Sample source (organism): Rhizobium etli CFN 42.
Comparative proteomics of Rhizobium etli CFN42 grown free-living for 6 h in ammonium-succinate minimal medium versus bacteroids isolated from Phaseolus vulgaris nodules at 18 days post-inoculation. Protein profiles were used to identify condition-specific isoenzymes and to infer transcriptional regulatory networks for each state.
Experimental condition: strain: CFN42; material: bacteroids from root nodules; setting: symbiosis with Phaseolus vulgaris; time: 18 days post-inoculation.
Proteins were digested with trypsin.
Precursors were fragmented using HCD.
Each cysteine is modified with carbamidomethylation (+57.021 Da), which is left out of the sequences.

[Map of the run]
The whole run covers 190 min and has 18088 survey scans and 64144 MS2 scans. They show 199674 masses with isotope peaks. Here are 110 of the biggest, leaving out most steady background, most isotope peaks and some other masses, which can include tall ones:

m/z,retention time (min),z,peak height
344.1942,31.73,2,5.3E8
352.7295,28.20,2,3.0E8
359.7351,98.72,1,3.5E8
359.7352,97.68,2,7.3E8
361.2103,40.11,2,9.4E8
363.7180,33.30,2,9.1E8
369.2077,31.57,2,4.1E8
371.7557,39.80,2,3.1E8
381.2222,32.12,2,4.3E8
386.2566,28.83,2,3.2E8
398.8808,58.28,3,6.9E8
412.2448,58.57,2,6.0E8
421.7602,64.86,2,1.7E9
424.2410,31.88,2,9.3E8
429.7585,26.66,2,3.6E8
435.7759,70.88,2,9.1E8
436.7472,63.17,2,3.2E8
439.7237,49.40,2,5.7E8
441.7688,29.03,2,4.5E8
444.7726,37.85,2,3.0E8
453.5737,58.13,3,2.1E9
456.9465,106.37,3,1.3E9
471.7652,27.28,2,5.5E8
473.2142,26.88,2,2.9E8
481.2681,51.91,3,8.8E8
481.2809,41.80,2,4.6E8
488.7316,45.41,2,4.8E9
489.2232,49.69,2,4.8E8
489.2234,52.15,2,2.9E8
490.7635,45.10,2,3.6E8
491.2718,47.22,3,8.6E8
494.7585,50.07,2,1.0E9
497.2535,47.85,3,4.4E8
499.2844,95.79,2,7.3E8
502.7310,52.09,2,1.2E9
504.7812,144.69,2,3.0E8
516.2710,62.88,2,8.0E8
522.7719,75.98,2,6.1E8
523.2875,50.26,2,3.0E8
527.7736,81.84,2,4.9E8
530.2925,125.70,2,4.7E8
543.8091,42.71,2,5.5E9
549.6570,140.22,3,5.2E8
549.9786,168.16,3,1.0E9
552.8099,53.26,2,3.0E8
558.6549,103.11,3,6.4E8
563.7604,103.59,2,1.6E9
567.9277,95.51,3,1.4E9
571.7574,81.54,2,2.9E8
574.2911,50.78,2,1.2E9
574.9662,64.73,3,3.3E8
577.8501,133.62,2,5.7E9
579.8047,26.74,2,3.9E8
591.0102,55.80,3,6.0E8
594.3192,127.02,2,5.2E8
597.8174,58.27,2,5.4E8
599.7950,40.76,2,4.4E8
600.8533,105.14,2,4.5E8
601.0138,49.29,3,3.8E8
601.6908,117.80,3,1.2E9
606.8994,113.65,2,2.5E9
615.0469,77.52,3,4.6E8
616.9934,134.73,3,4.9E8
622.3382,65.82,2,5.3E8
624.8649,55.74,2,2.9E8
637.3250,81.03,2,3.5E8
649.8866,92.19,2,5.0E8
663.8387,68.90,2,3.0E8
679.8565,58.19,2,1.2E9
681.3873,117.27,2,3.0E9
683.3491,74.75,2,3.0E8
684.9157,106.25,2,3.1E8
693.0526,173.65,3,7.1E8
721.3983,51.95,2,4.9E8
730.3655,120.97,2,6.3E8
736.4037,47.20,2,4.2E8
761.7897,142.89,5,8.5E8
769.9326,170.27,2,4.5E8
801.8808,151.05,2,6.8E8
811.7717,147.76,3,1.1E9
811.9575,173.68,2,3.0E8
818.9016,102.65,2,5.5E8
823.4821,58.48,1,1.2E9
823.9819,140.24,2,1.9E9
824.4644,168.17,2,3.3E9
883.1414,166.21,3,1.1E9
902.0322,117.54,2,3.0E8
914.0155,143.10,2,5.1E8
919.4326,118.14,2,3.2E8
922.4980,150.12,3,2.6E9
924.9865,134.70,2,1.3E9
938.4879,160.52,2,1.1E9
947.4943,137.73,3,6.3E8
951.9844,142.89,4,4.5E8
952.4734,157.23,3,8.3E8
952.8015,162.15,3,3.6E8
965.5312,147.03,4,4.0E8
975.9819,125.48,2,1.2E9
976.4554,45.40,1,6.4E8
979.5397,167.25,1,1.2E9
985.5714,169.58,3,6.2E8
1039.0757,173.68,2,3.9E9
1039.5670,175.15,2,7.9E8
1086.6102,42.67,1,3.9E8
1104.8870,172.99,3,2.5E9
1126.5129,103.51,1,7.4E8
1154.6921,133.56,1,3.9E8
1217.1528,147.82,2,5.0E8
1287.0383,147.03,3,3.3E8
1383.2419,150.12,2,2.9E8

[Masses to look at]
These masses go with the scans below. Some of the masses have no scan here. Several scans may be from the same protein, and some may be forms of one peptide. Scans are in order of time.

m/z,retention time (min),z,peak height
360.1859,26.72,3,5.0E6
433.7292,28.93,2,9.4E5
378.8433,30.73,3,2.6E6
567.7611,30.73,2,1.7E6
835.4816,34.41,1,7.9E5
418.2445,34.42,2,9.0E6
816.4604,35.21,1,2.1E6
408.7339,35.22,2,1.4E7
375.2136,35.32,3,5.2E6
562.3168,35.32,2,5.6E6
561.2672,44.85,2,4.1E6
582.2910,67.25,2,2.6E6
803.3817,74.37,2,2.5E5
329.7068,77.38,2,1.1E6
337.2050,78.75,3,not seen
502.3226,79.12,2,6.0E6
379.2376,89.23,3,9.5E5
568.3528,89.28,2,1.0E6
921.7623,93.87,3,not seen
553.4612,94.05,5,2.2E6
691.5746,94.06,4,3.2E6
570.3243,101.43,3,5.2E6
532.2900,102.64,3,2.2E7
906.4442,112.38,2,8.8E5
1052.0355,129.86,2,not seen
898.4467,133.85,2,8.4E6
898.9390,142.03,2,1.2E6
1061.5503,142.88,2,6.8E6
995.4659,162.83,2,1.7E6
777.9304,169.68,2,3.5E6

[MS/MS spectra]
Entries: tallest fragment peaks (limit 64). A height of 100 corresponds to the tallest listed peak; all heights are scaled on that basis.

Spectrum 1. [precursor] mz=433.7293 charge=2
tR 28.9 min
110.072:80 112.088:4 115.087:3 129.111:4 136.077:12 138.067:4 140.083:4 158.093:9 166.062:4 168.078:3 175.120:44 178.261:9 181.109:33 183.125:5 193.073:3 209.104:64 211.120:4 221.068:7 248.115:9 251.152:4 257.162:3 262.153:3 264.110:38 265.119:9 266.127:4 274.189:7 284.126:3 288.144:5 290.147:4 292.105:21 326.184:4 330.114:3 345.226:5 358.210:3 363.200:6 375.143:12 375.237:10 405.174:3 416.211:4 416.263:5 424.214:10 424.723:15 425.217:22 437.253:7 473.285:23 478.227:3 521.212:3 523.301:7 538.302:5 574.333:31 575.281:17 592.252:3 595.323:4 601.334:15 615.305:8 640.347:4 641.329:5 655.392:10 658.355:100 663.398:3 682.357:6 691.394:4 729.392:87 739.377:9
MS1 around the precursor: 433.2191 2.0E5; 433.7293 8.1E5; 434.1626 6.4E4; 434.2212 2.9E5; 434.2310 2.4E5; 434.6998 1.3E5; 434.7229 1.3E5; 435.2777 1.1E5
Peak assignments: {"175.120": "y1", "262.153": "y2", "375.237": "y3", "601.334": "y5", "658.355": "y6", "729.392": "y7", "209.104": "b2", "266.127": "b3", "158.093": "y1-17", "358.210": "y3-17", "640.347": "y6-18", "641.329": "y6-17", "248.115": "b3-18", "181.109": "a2", "424.723": "precursor-18^2+", "425.217": "precursor-17^2+", "284.126": "internal GPE", "110.072": "H immonium", "112.088": "R-17 immonium"}
Assignment: HAGPELSR [confident]
From: LuxR family transcriptional regulator protein (NXC12_CH00666, A0AAN1BD20)

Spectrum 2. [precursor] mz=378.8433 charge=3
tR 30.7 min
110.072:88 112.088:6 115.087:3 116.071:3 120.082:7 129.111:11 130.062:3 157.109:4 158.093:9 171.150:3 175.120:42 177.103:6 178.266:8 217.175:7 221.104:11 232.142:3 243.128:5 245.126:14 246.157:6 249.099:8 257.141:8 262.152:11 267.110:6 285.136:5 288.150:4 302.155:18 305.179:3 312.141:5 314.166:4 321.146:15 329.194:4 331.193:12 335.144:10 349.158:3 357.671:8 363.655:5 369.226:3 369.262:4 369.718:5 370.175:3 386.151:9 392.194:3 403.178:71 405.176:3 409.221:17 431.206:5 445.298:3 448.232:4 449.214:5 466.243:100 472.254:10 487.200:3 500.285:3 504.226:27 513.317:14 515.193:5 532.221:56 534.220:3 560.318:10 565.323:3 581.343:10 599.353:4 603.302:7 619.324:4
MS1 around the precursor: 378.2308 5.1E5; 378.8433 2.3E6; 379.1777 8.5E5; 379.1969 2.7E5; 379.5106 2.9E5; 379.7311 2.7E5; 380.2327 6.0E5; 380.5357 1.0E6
Peak assignments: {"175.120": "y1", "262.152": "y2", "409.221": "y3", "466.243": "y4", "603.302": "y5", "302.155": "y5^2+", "288.150": "b2", "403.178": "b3", "532.221": "b4", "335.144": "b5^2+", "363.655": "b6^2+", "157.109": "y1-18", "158.093": "y1-17", "245.126": "y2-17", "392.194": "y3-17", "448.232": "y4-18", "449.214": "y4-17", "357.671": "y6-18^2+", "386.151": "b3-17", "515.193": "b4-17", "504.226": "a4", "249.099": "internal EH-18", "267.110": "internal EH", "110.072": "H immonium", "112.088": "R-17 immonium", "120.082": "F immonium"}
Assignment: RMDEHGFSR [confident]
From: Plasmid partitioning protein RepBc (repBc, Q2K1S8)

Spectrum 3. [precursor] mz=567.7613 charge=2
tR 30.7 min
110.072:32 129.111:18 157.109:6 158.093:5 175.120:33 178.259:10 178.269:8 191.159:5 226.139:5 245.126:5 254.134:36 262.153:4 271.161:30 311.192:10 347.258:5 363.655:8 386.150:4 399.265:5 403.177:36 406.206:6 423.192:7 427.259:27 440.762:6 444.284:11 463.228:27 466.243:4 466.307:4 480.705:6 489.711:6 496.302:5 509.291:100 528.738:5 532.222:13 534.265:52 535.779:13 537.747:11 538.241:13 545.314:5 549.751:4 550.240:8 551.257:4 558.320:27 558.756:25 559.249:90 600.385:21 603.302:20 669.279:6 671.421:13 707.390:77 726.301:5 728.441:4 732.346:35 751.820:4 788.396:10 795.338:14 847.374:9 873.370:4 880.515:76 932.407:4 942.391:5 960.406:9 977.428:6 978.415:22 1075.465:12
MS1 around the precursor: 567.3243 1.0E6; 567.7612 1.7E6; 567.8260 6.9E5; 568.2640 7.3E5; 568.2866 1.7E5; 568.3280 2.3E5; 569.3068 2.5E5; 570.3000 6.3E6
The same neutral mass as scan 2, in a different charge state and at about the same time. Shared peaks include that scan's b3, b4, b6^2+, y1, y2, y4 and y5.
Peak assignments: {"175.120": "y1", "262.153": "y2", "466.243": "y4", "603.302": "y5", "732.346": "y6", "847.374": "y7", "978.415": "y8", "489.711": "y8^2+", "403.177": "b3", "532.222": "b4", "669.279": "b5", "726.301": "b6", "363.655": "b6^2+", "873.370": "b7", "960.406": "b8", "480.705": "b8^2+", "157.109": "y1-18", "158.093": "y1-17", "245.126": "y2-17", "386.150": "b3-17", "942.391": "b8-18", "932.407": "a8", "558.756": "precursor-18^2+", "559.249": "precursor-17^2+", "110.072": "H immonium"}
Assignment: RMDEHGFSR [confident]
From: Plasmid partitioning protein RepBc (repBc, Q2K1S8)

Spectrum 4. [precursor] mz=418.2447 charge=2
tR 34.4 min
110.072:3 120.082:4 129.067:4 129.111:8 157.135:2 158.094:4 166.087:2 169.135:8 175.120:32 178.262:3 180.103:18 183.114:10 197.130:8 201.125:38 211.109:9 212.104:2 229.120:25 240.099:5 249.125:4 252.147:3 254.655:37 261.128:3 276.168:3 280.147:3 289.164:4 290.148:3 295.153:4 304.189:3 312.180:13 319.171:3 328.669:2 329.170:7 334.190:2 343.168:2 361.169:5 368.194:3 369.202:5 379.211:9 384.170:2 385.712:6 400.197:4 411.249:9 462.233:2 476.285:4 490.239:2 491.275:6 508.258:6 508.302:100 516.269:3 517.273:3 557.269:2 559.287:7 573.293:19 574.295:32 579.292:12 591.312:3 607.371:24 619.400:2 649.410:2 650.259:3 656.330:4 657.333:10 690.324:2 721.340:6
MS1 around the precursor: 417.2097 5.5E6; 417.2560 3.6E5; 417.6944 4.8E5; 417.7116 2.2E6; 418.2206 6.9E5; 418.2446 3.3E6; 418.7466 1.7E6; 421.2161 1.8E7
Peak assignments: {"175.120": "y1", "312.180": "y2", "411.249": "y3", "508.302": "y4", "254.655": "y4^2+", "607.371": "y5", "304.189": "y5^2+", "229.120": "b2", "158.094": "y1-17", "295.153": "y2-17", "491.275": "y4-17", "211.109": "b2-18", "201.125": "a2", "169.135": "internal VP-28", "197.130": "internal VP", "334.190": "internal PVH", "110.072": "H immonium"}
Assignment: EVVPVHR [confident]
From: Hypothetical conserved protein (RHE_CH02687, Q2K6S8)

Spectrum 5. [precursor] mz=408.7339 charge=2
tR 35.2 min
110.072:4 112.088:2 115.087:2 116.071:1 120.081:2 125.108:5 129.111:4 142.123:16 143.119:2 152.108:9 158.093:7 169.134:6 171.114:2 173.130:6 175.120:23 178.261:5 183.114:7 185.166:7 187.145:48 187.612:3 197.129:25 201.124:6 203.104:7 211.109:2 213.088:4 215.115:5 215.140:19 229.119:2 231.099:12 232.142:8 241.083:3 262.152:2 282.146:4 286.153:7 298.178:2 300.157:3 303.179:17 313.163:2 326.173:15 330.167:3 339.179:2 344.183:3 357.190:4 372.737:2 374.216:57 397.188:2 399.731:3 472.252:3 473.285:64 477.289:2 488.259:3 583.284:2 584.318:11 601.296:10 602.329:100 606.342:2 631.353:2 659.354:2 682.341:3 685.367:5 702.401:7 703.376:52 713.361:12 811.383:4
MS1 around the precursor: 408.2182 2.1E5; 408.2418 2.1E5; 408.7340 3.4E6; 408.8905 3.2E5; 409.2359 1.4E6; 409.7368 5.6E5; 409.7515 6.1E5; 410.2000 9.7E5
Peak assignments: {"175.120": "y1", "232.142": "y2", "303.179": "y3", "374.216": "y4", "187.612": "y4^2+", "473.285": "y5", "602.329": "y6", "703.376": "y7", "215.140": "b2", "344.183": "b3", "158.093": "y1-17", "215.115": "y2-17", "286.153": "y3-17", "357.190": "y4-17", "584.318": "y6-18", "685.367": "y7-18", "197.129": "b2-18", "326.173": "b3-18", "187.145": "a2", "399.731": "precursor-18^2+", "143.119": "internal VA-28", "171.114": "internal VA", "201.124": "internal EV-28", "203.104": "internal TE-28", "211.109": "internal EV-18", "213.088": "internal TE-18", "229.119": "internal EV", "231.099": "internal TE", "282.146": "internal EVA-18", "300.157": "internal EVA", "330.167": "internal TEV", "112.088": "R-17 immonium"}
Assignment: LTEVAAGR [confident]
From: Hypothetical conserved protein (RHE_CH02687, Q2K6S8)

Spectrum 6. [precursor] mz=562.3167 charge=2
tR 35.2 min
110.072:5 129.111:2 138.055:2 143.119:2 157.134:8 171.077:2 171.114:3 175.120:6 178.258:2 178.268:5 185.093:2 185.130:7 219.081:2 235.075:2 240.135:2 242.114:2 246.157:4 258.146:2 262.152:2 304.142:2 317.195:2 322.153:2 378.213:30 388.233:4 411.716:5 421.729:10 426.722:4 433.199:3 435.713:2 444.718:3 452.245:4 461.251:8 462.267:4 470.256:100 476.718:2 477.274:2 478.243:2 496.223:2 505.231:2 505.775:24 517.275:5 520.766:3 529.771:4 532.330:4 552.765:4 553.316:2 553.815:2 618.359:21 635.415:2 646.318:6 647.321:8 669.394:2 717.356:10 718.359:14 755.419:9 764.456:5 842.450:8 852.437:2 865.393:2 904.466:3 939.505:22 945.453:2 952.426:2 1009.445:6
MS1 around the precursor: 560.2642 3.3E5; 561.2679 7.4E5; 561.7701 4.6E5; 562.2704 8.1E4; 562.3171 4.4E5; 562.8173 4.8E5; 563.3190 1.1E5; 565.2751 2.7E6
Peak assignments: {"175.120": "y1", "262.152": "y2", "462.267": "y4", "618.359": "y6", "755.419": "y7", "378.213": "y7^2+", "842.450": "y8", "421.729": "y8^2+", "939.505": "y9", "470.256": "y9^2+", "505.775": "y10^2+", "185.130": "b2", "461.251": "y9-18^2+", "157.134": "a2", "553.316": "precursor-18^2+", "185.093": "internal PS", "304.142": "internal PSH-18", "322.153": "internal PSH", "478.243": "internal PSHGV", "110.072": "H immonium", "553.815": "precursor-18^2+ M+1"}
Assignment: IAPSHGVTVSR [confident]
From: aldehyde dehydrogenase (NAD(+)) (RHE_CH01722, Q2K9G9)
Probable second peptide in the scan: LGSM(ox)AEEAAAR, 2+, precursor 561.27. Ions: b2 171.114, y2 246.157, b3 258.146, y3 317.195, y4 388.233, y5 517.275, y6 646.318, y7 717.356

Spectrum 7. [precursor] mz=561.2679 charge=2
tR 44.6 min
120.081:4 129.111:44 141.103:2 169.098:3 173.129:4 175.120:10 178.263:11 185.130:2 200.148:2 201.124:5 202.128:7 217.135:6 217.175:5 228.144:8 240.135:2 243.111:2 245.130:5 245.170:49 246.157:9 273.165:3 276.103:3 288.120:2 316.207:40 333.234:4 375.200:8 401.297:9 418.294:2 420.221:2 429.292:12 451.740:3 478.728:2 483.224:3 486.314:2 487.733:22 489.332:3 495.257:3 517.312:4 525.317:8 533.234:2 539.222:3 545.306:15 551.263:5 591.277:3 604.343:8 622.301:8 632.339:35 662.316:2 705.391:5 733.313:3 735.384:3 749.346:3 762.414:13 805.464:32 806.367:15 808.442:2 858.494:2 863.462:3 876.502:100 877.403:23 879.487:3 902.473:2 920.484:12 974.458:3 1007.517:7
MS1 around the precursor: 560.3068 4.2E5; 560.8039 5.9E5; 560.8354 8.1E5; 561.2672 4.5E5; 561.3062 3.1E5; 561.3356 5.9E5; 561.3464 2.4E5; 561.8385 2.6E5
Peak assignments: {"175.120": "y1", "375.200": "y3", "591.277": "y5", "662.316": "y6", "749.346": "y7", "806.367": "y8", "877.403": "y9", "974.458": "y10", "487.733": "y10^2+", "245.130": "b2", "478.728": "y10-18^2+", "217.135": "a2", "120.081": "F immonium"}
Assignment: FPAGSATDAER [confident]
From: aldehyde dehydrogenase (NAD(+)) (RHE_CH01722, Q2K9G9)

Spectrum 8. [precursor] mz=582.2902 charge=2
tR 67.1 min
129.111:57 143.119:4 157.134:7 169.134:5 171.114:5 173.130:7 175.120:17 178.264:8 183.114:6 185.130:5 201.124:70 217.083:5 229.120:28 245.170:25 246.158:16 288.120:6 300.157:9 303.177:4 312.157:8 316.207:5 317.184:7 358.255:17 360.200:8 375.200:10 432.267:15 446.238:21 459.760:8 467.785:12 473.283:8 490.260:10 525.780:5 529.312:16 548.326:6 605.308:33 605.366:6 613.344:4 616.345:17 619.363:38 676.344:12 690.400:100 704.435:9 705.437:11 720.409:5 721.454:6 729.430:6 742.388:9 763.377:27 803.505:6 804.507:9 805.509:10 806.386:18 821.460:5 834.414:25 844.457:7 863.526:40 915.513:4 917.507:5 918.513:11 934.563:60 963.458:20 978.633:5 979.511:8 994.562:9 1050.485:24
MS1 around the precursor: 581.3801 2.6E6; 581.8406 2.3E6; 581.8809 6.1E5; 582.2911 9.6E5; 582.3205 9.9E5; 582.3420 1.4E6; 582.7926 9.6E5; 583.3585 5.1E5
Peak assignments: {"175.120": "y1", "605.308": "y5", "676.344": "y6", "763.377": "y7", "834.414": "y8", "963.458": "y9", "1050.485": "y10", "201.124": "b2", "183.114": "b2-18", "312.157": "b3-18", "173.130": "a2", "288.120": "internal SEA"}
Assignment: ISEASAPFGER [confident]
From: LuxR family transcriptional regulator protein (NXC12_CH00666, A0AAN1BD20)

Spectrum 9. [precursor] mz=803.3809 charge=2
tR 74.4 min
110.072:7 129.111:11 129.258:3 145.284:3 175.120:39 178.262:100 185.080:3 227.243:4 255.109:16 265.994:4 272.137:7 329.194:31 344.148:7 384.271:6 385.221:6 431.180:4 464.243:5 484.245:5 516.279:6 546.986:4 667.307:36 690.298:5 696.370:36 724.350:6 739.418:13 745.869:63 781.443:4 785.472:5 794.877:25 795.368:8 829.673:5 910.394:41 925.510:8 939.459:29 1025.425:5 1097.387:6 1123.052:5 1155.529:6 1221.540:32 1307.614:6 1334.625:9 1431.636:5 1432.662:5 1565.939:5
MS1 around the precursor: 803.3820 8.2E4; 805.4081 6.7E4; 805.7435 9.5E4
Peak assignments: {"175.120": "y1", "667.307": "y5", "910.394": "y7", "1025.425": "y8", "1221.540": "y10", "1334.625": "y11", "745.869": "y12^2+", "272.137": "b2", "385.221": "b3", "696.370": "b6", "939.459": "b8", "1155.529": "b10", "1431.636": "b12", "255.109": "b2-17"}
Assignment: DRIPVDQDSEFER [confident]
From: Plasmid partitioning protein RepBc (repBc, Q2K1S8)

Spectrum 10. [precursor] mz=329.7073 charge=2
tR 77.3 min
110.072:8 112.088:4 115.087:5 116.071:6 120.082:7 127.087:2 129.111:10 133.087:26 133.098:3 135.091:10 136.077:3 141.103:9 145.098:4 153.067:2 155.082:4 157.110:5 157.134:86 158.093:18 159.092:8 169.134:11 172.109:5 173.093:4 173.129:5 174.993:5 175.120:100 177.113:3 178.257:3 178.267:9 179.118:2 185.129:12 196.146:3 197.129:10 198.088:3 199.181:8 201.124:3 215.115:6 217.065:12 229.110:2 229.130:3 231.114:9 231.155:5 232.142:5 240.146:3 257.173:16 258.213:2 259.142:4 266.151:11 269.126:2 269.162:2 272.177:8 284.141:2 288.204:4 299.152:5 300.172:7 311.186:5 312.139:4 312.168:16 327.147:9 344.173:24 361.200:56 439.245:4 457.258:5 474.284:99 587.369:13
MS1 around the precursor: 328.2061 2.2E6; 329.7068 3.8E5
Peak assignments: none
Assignment: no confident match

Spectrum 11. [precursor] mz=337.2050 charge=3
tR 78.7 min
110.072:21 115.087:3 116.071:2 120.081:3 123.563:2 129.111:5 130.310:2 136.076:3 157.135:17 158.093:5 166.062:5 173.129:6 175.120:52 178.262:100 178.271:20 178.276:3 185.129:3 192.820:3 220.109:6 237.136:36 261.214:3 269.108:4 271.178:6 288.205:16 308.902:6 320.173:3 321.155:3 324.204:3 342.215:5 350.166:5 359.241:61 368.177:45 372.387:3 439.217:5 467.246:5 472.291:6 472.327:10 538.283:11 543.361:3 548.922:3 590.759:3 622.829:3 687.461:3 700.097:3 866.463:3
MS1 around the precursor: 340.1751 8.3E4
Peak assignments: {"175.120": "y1", "288.205": "y2", "359.241": "y3", "472.327": "y4", "543.361": "y5", "237.136": "b2", "368.177": "b3", "467.246": "b4", "538.283": "b5", "158.093": "y1-17", "271.178": "y2-17", "342.215": "y3-17", "350.166": "b3-18", "157.135": "internal AI-28", "185.129": "internal AI", "269.108": "internal HM", "439.217": "internal HMVA", "110.072": "H immonium"}
Assignment: VHMVAIALR [confident]
From: LuxR family transcriptional regulator protein (NXC12_CH00666, A0AAN1BD20)

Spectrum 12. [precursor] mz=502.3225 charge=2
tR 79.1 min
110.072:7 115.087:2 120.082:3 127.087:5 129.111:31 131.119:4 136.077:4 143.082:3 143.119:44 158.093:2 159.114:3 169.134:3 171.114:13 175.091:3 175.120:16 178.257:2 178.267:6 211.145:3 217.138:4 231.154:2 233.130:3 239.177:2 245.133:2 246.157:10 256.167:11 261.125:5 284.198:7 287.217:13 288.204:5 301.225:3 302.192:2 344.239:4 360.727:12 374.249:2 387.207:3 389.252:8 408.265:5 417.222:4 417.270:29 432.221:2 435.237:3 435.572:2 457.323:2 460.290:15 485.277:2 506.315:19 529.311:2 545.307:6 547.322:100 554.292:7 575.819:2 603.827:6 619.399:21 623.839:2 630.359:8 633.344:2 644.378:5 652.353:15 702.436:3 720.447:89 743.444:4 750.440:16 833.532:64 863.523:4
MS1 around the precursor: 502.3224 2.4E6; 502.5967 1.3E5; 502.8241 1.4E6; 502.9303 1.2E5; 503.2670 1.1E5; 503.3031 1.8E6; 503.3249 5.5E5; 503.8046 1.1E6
Peak assignments: {"175.120": "y1", "288.204": "y2", "389.252": "y3", "460.290": "y4", "720.447": "y6", "360.727": "y6^2+", "833.532": "y7", "417.270": "y7^2+", "171.114": "b2", "284.198": "b3", "158.093": "y1-17", "702.436": "y6-18", "408.265": "y7-18^2+", "143.119": "a2", "120.082": "F immonium"}
Assignment: IGLFIATLR [leaning]
From: LuxR family transcriptional regulator protein (NXC12_CH00666, A0AAN1BD20), if the peptide is right

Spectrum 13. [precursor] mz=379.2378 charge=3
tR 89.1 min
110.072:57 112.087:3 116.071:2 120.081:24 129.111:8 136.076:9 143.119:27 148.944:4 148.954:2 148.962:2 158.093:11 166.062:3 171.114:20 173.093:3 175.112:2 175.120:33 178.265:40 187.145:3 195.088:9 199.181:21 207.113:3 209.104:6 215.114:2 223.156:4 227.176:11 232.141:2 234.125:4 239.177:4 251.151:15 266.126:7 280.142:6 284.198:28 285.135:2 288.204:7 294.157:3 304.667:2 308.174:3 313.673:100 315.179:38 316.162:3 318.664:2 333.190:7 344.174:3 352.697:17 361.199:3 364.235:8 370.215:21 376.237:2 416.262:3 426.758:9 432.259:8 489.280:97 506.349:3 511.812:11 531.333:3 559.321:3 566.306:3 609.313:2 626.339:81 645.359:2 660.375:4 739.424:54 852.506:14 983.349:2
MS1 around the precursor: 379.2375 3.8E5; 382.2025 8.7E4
Peak assignments: {"175.120": "y1", "232.141": "y2", "333.190": "y3", "432.259": "y4", "489.280": "y5", "626.339": "y6", "313.673": "y6^2+", "739.424": "y7", "370.215": "y7^2+", "852.506": "y8", "426.758": "y8^2+", "511.812": "y10^2+", "171.114": "b2", "284.198": "b3", "158.093": "y1-17", "215.114": "y2-17", "315.179": "y3-18", "316.162": "y3-17", "609.313": "y6-17", "304.667": "y6-18^2+", "143.119": "a2", "195.088": "internal HG", "199.181": "internal II-28", "223.156": "internal LH-28", "227.176": "internal II", "251.151": "internal LH", "294.157": "internal HGV", "308.174": "internal LHG", "364.235": "internal ILH", "110.072": "H immonium", "112.087": "R-17 immonium"}
Assignment: LGIILHGVTGR [confident]
From: Oxidoreductase protein (RHE_CH00080, Q2KE30)

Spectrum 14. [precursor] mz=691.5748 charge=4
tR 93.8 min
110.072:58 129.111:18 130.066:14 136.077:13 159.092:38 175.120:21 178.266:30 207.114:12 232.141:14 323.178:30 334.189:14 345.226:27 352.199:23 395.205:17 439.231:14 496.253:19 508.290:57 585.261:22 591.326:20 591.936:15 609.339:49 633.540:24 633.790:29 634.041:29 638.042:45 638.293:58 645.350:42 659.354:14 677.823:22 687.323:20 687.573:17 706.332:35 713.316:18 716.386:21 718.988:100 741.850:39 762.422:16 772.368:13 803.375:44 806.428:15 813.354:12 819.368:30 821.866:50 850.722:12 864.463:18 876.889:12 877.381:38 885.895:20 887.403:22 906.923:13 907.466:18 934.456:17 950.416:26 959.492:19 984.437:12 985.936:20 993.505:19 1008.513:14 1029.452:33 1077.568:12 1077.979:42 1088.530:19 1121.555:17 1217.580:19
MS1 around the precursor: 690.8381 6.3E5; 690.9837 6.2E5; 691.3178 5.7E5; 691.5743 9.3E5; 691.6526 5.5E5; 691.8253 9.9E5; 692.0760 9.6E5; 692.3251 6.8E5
Peak assignments: {"175.120": "y1", "232.141": "y2", "345.226": "y3", "508.290": "y4", "645.350": "y5", "323.178": "y5^2+", "716.386": "y6", "959.492": "y8", "1088.530": "y9", "1217.580": "y10", "677.823": "y11^2+", "706.332": "y12^2+", "741.850": "y13^2+", "821.866": "y14^2+", "885.895": "y15^2+", "950.416": "y16^2+", "985.936": "y17^2+", "1029.452": "y18^2+", "1077.979": "y19^2+", "718.988": "y19^3+", "638.042": "y23^4+", "352.199": "b3", "439.231": "b4", "496.253": "b5", "609.339": "b6", "864.463": "b9", "993.505": "b10", "1121.555": "b11", "813.354": "y14-17^2+", "876.889": "y15-18^2+", "877.381": "y15-17^2+", "334.189": "b3-18", "591.326": "b6-18", "687.323": "precursor-17^4+", "395.205": "internal HSGL", "110.072": "H immonium", "136.077": "Y immonium", "159.092": "W immonium", "638.293": "y23^4+ M+1", "687.573": "precursor-17^4+ M+1"}
Assignment: LTHSGLPSAEQCAGHEEGWAHYLGR [confident]
From: Hypothetical conserved protein (RHE_CH02687, Q2K6S8)

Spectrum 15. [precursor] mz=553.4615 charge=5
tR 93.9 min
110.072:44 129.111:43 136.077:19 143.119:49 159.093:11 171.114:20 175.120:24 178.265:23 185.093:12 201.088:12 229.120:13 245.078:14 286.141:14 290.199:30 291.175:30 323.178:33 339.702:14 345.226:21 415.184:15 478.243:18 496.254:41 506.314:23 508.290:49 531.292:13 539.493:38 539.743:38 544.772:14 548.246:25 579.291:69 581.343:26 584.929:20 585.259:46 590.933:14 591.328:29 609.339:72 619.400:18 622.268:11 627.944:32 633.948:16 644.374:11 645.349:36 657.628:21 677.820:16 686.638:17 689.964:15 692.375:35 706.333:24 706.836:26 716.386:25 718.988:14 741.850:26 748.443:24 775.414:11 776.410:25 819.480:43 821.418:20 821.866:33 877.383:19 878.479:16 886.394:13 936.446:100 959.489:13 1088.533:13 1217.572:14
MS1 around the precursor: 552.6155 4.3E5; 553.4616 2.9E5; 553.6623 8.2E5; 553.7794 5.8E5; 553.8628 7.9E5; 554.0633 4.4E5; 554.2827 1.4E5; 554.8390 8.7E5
The same neutral mass as scan 14, in a different charge state and at about the same time. Recurring here: that scan's y8, y9, y10, y11^2+, y12^2+, y13^2+, y14^2+ and y19^3+.
Peak assignments: {"175.120": "y1", "345.226": "y3", "508.290": "y4", "645.349": "y5", "323.178": "y5^2+", "716.386": "y6", "959.489": "y8", "1088.533": "y9", "544.772": "y9^2+", "1217.572": "y10", "677.820": "y11^2+", "706.333": "y12^2+", "741.850": "y13^2+", "821.866": "y14^2+", "548.246": "y14^3+", "590.933": "y15^3+", "633.948": "y16^3+", "657.628": "y17^3+", "686.638": "y18^3+", "718.988": "y19^3+", "496.254": "b5", "609.339": "b6", "877.383": "y15-17^2+", "478.243": "b5-18", "591.328": "b6-18", "775.414": "b8-18", "581.343": "a6", "143.119": "internal GL-28", "171.114": "internal GL", "185.093": "internal PS", "201.088": "internal AE", "110.072": "H immonium", "136.077": "Y immonium", "159.093": "W immonium", "706.836": "y12^2+ M+1"}
Assignment: LTHSGLPSAEQCAGHEEGWAHYLGR [confident]
From: Hypothetical conserved protein (RHE_CH02687, Q2K6S8)

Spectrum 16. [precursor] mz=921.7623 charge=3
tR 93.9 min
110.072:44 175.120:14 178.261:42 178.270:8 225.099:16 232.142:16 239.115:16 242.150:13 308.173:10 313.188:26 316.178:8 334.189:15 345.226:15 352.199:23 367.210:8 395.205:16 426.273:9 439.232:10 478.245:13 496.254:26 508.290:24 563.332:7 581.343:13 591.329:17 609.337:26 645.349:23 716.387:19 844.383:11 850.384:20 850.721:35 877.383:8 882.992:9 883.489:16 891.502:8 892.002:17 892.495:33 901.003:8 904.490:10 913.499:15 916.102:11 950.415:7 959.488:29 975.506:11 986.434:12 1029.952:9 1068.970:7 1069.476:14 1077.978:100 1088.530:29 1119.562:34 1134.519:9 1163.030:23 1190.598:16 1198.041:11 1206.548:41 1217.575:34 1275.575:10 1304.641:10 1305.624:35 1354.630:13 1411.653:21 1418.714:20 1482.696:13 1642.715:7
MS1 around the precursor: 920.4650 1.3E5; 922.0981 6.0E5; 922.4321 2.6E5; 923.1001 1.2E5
The same neutral mass as scan 14, at another charge and at about the same time. Shared peaks include scan 14's y4, y5, y6, y8, y9, y10, y16^2+ and y19^2+.
Peak assignments: {"175.120": "y1", "232.142": "y2", "345.226": "y3", "508.290": "y4", "645.349": "y5", "716.387": "y6", "959.488": "y8", "1088.530": "y9", "1217.575": "y10", "1354.630": "y11", "1411.653": "y12", "1482.696": "y13", "1642.715": "y14", "950.415": "y16^2+", "1077.978": "y19^2+", "1134.519": "y20^2+", "1163.030": "y21^2+", "1206.548": "y22^2+", "850.384": "y23^3+", "352.199": "b3", "439.232": "b4", "496.254": "b5", "609.337": "b6", "877.383": "y15-17^2+", "1068.970": "y19-18^2+", "1198.041": "y22-17^2+", "334.189": "b3-18", "478.245": "b5-18", "591.329": "b6-18", "581.343": "a6", "225.099": "internal HS", "239.115": "internal TH", "395.205": "internal HSGL", "110.072": "H immonium", "850.721": "y23^3+ M+1", "1069.476": "y19-18^2+ M+1"}
Assignment: LTHSGLPSAEQCAGHEEGWAHYLGR [confident]
From: Hypothetical conserved protein (RHE_CH02687, Q2K6S8)

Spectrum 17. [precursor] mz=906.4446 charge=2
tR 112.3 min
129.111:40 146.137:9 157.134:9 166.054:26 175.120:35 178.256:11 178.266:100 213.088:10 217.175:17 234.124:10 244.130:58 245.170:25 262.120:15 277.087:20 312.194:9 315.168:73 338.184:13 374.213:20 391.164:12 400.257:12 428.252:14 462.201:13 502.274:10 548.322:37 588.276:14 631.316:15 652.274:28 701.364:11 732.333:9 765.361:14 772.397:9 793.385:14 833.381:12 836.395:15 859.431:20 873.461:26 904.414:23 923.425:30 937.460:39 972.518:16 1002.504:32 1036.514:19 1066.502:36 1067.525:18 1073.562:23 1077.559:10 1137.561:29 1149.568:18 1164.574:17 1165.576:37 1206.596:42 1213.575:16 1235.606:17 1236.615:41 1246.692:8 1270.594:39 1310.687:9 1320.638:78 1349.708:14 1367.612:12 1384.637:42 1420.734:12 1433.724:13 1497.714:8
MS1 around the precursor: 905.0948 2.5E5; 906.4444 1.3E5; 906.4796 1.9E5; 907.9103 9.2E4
Peak assignments: {"175.120": "y1", "338.184": "y2", "548.322": "y4", "937.460": "y8", "1066.502": "y9", "1213.575": "y10", "1270.594": "y11", "1384.637": "y12", "1497.714": "y13", "244.130": "b3", "315.168": "b4", "428.252": "b5", "873.461": "y8-64", "1002.504": "y9-64", "1149.568": "y10-64", "1206.596": "y11-64", "1320.638": "y12-64", "1367.612": "y12-17", "1433.724": "y13-64", "400.257": "a5", "391.164": "internal GFEG"}
Assignment: SGVAINGFEGGQM(ox)PIYR [confident]
From: Large ribosomal subunit protein uL15 (rplO, Q2K9J7)

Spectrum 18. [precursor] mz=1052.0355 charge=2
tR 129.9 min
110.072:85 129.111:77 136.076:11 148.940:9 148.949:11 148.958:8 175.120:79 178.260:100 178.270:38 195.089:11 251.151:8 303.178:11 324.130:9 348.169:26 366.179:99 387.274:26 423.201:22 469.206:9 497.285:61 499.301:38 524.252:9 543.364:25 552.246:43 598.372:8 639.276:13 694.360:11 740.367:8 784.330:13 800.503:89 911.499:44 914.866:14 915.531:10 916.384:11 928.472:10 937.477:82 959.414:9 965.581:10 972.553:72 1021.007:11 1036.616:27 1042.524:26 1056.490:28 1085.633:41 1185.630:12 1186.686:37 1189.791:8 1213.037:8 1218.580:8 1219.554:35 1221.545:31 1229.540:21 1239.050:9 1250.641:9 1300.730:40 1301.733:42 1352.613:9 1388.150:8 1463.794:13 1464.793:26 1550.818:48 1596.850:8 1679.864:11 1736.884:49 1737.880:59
Peak assignments: {"175.120": "y1", "387.274": "y3", "543.364": "y5", "800.503": "y8", "915.531": "y9", "972.553": "y10", "1085.633": "y11", "1186.686": "y12", "1300.730": "y13", "1463.794": "y14", "1550.818": "y15", "1679.864": "y16", "1736.884": "y17", "937.477": "y18^2+", "366.179": "b3", "423.201": "b4", "552.246": "b5", "639.276": "b6", "916.384": "b8", "928.472": "y18-18^2+", "348.169": "b3-18", "784.330": "b7-18", "524.252": "a5", "1042.524": "precursor-18^2+", "195.089": "internal HG", "251.151": "internal LH", "324.130": "internal HGE", "110.072": "H immonium", "136.076": "Y immonium", "1301.733": "y13 M+1", "1464.793": "y14 M+1", "1737.880": "y17 M+1"}
Assignment: DLHGESYNTLGDGTVGVVLR via the M+1 peak [confident]
From: aldehyde dehydrogenase (NAD(+)) (RHE_CH01722, Q2K9G9)

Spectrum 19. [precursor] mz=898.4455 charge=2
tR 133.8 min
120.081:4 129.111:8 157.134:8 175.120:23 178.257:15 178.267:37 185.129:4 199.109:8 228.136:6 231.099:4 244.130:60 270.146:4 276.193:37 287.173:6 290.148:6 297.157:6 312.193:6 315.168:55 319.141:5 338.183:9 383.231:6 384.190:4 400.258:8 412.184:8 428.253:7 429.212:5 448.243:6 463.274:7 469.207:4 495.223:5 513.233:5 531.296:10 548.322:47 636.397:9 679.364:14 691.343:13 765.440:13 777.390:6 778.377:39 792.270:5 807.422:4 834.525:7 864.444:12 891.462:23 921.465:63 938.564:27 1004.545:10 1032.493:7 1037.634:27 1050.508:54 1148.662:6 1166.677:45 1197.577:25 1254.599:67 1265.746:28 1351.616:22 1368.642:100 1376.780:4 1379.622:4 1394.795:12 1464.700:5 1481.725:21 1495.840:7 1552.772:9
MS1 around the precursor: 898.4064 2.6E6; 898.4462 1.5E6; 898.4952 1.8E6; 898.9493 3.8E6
Against scan 17, the neutral mass is about 16.00 Da lighter. Shared peaks include that scan's b3, b4, b5, y1, y2 and y4. Shifted by that mass: that scan's y8 to 921.465, y9 to 1050.508, y10 to 1197.577, y11 to 1254.599, y12 to 1368.642.
Peak assignments: {"175.120": "y1", "338.183": "y2", "548.322": "y4", "679.364": "y5", "807.422": "y6", "864.444": "y7", "921.465": "y8", "1050.508": "y9", "1197.577": "y10", "1254.599": "y11", "1368.642": "y12", "1481.725": "y13", "1552.772": "y14", "244.130": "b3", "315.168": "b4", "428.253": "b5", "531.296": "y4-17", "1032.493": "y9-18", "1351.616": "y12-17", "1464.700": "y13-17", "297.157": "b4-18", "287.173": "a4", "400.258": "a5", "157.134": "internal AI-28", "185.129": "internal AI", "228.136": "internal IN", "319.141": "internal NGF", "120.081": "F immonium"}
Assignment: SGVAINGFEGGQMPIYR [confident]
From: Large ribosomal subunit protein uL15 (rplO, Q2K9J7)

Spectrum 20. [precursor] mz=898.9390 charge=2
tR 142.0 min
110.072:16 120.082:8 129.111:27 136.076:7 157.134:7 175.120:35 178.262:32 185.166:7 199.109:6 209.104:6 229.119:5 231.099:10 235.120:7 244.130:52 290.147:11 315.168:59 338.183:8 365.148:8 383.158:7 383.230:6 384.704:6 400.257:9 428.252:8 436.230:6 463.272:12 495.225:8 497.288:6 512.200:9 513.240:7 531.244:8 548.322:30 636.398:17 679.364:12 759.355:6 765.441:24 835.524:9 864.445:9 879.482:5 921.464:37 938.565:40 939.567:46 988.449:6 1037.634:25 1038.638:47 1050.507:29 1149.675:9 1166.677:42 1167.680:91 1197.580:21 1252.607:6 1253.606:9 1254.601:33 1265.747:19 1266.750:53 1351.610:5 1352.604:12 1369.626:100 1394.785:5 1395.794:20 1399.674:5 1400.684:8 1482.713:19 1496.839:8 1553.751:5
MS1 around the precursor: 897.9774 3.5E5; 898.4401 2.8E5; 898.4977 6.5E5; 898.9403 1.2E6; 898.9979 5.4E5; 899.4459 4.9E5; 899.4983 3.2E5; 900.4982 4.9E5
Compared with scan 19, this peptide measures about 0.99 Da heavier. Shared peaks include that scan's y2, y4, y5, y7, y8, y9, y10 and y11. Moved by the same mass: that scan's y12 to 1369.626, y13 to 1482.713, y14 to 1553.751.
Peak assignments: {"175.120": "y1", "338.183": "y2", "548.322": "y4", "679.364": "y5", "864.445": "y7", "921.464": "y8", "1050.507": "y9", "1197.580": "y10", "1254.601": "y11", "1369.626": "y12", "1482.713": "y13", "1553.751": "y14", "244.130": "b3", "315.168": "b4", "428.252": "b5", "1351.610": "y12-18", "1352.604": "y12-17", "400.257": "a5", "229.119": "internal IN(deam)", "120.082": "F immonium", "136.076": "Y immonium"}
Assignment: SGVAIN(deam)GFEGGQMPIYR [confident]
From: Large ribosomal subunit protein uL15 (rplO, Q2K9J7)

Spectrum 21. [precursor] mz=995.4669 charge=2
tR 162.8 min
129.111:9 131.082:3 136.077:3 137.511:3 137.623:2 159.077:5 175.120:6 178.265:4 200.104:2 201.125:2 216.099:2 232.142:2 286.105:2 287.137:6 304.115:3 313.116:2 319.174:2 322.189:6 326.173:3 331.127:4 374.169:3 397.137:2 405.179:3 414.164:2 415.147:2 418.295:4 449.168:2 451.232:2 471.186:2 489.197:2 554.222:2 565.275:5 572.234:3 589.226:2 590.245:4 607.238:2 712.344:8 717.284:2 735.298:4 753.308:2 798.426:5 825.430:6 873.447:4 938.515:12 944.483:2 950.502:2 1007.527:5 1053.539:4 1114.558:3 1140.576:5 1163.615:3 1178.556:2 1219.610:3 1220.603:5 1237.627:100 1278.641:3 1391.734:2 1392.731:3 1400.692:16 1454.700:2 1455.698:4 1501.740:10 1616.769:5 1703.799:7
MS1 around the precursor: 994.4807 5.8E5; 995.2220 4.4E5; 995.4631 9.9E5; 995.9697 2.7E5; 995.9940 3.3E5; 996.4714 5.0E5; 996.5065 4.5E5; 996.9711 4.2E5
Peak assignments: {"175.120": "y1", "322.189": "y2", "451.232": "y3", "565.275": "y4", "712.344": "y5", "825.430": "y6", "938.515": "y7", "1053.539": "y8", "1140.576": "y9", "1237.627": "y10", "1400.692": "y11", "1501.740": "y12", "1616.769": "y13", "1703.799": "y14", "159.077": "b2", "287.137": "b3", "374.169": "b4", "489.197": "b5", "590.245": "b6", "753.308": "b7", "1219.610": "y10-18", "1220.603": "y10-17", "471.186": "b5-18", "572.234": "b6-18", "735.298": "b7-18", "131.082": "a2", "200.104": "internal AQ", "216.099": "internal QS", "286.105": "internal SDT-18", "304.115": "internal SDT", "313.116": "internal QSD-18", "331.127": "internal QSD", "136.077": "Y immonium"}
Assignment: SAQSDTYPSDLLFNEFR [confident]
From: LuxR family transcriptional regulator protein (NXC12_CH00666, A0AAN1BD20)

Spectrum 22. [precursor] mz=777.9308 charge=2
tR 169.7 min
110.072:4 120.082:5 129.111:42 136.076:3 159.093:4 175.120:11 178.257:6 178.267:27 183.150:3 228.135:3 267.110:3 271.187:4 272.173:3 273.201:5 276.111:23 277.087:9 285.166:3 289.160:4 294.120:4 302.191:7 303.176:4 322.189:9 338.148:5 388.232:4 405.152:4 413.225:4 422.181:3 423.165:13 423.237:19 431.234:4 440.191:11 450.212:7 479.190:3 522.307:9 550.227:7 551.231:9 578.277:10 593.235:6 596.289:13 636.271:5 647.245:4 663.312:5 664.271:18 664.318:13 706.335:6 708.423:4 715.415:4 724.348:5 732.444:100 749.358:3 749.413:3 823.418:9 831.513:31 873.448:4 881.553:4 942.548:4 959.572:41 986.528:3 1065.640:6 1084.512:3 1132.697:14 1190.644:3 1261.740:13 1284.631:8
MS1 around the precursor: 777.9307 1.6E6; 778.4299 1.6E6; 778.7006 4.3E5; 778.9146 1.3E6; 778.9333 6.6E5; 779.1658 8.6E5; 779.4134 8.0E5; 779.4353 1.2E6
Peak assignments: none
Assignment: unknown

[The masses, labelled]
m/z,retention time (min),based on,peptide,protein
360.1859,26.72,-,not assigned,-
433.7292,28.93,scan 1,HAGPELSR,LuxR family transcriptional regulator protein (A0AAN1BD20)
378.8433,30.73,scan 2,RMDEHGFSR,repBc
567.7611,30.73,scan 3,RMDEHGFSR,repBc
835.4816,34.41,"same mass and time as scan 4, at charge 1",EVVPVHR,Hypothetical conserved protein (Q2K6S8)
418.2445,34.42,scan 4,EVVPVHR,Hypothetical conserved protein (Q2K6S8)
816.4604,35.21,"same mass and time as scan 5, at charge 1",LTEVAAGR,Hypothetical conserved protein (Q2K6S8)
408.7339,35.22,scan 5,LTEVAAGR,Hypothetical conserved protein (Q2K6S8)
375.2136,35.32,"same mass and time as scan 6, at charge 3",IAPSHGVTVSR,aldehyde dehydrogenase (NAD(+)) (Q2K9G9)
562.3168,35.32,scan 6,IAPSHGVTVSR,aldehyde dehydrogenase (NAD(+)) (Q2K9G9)
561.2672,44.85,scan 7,FPAGSATDAER,aldehyde dehydrogenase (NAD(+)) (Q2K9G9)
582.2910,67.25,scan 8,ISEASAPFGER,LuxR family transcriptional regulator protein (A0AAN1BD20)
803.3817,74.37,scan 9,DRIPVDQDSEFER,repBc
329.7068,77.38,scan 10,not assigned,-
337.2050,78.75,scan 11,VHMVAIALR,LuxR family transcriptional regulator protein (A0AAN1BD20)
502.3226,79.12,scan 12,IGLFIATLR (uncertain),"LuxR family transcriptional regulator protein (A0AAN1BD20), if the peptide is right"
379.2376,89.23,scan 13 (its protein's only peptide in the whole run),LGIILHGVTGR,Oxidoreductase protein (Q2KE30) (rests on one peptide)
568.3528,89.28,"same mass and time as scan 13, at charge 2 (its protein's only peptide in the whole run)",LGIILHGVTGR,Oxidoreductase protein (Q2KE30) (rests on one peptide)
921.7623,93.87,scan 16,LTHSGLPSAEQCAGHEEGWAHYLGR,Hypothetical conserved protein (Q2K6S8)
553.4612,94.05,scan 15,LTHSGLPSAEQCAGHEEGWAHYLGR,Hypothetical conserved protein (Q2K6S8)
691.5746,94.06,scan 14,LTHSGLPSAEQCAGHEEGWAHYLGR,Hypothetical conserved protein (Q2K6S8)
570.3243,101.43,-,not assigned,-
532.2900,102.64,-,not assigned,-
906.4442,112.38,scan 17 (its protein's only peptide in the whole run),SGVAINGFEGGQM(ox)PIYR,rplO (rests on one peptide)
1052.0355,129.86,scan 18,DLHGESYNTLGDGTVGVVLR via the M+1 peak,aldehyde dehydrogenase (NAD(+)) (Q2K9G9)
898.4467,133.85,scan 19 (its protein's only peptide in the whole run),SGVAINGFEGGQMPIYR,rplO (rests on one peptide)
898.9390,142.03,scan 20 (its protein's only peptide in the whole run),SGVAIN(deam)GFEGGQMPIYR,rplO (rests on one peptide)
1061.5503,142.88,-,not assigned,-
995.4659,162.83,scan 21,SAQSDTYPSDLLFNEFR,LuxR family transcriptional regulator protein (A0AAN1BD20)
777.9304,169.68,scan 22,not assigned,-

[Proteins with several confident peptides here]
- Scans 1, 8, 11 and 21: 4 peptides of LuxR family transcriptional regulator protein (NXC12_CH00666, A0AAN1BD20). These scans cover residues 10-17, 45-55, 97-113 and 221-229 of its 234 residues. Scan 12 may belong here too.
- Scans 2, 3 and 9: 2 peptides of Plasmid partitioning protein RepBc (repBc, Q2K1S8). These scans cover residues 43-55 and 137-145 of its 291 residues.
- Scans 4, 5, 14, 15 and 16: 3 peptides of Hypothetical conserved protein (RHE_CH02687, Q2K6S8). These scans cover residues 68-74 and 109-141 of its 152 residues.
- Scans 6, 7 and 18: 3 peptides of aldehyde dehydrogenase (NAD(+)) (RHE_CH01722, Q2K9G9). These scans cover residues 37-58 and 133-152 of its 506 residues.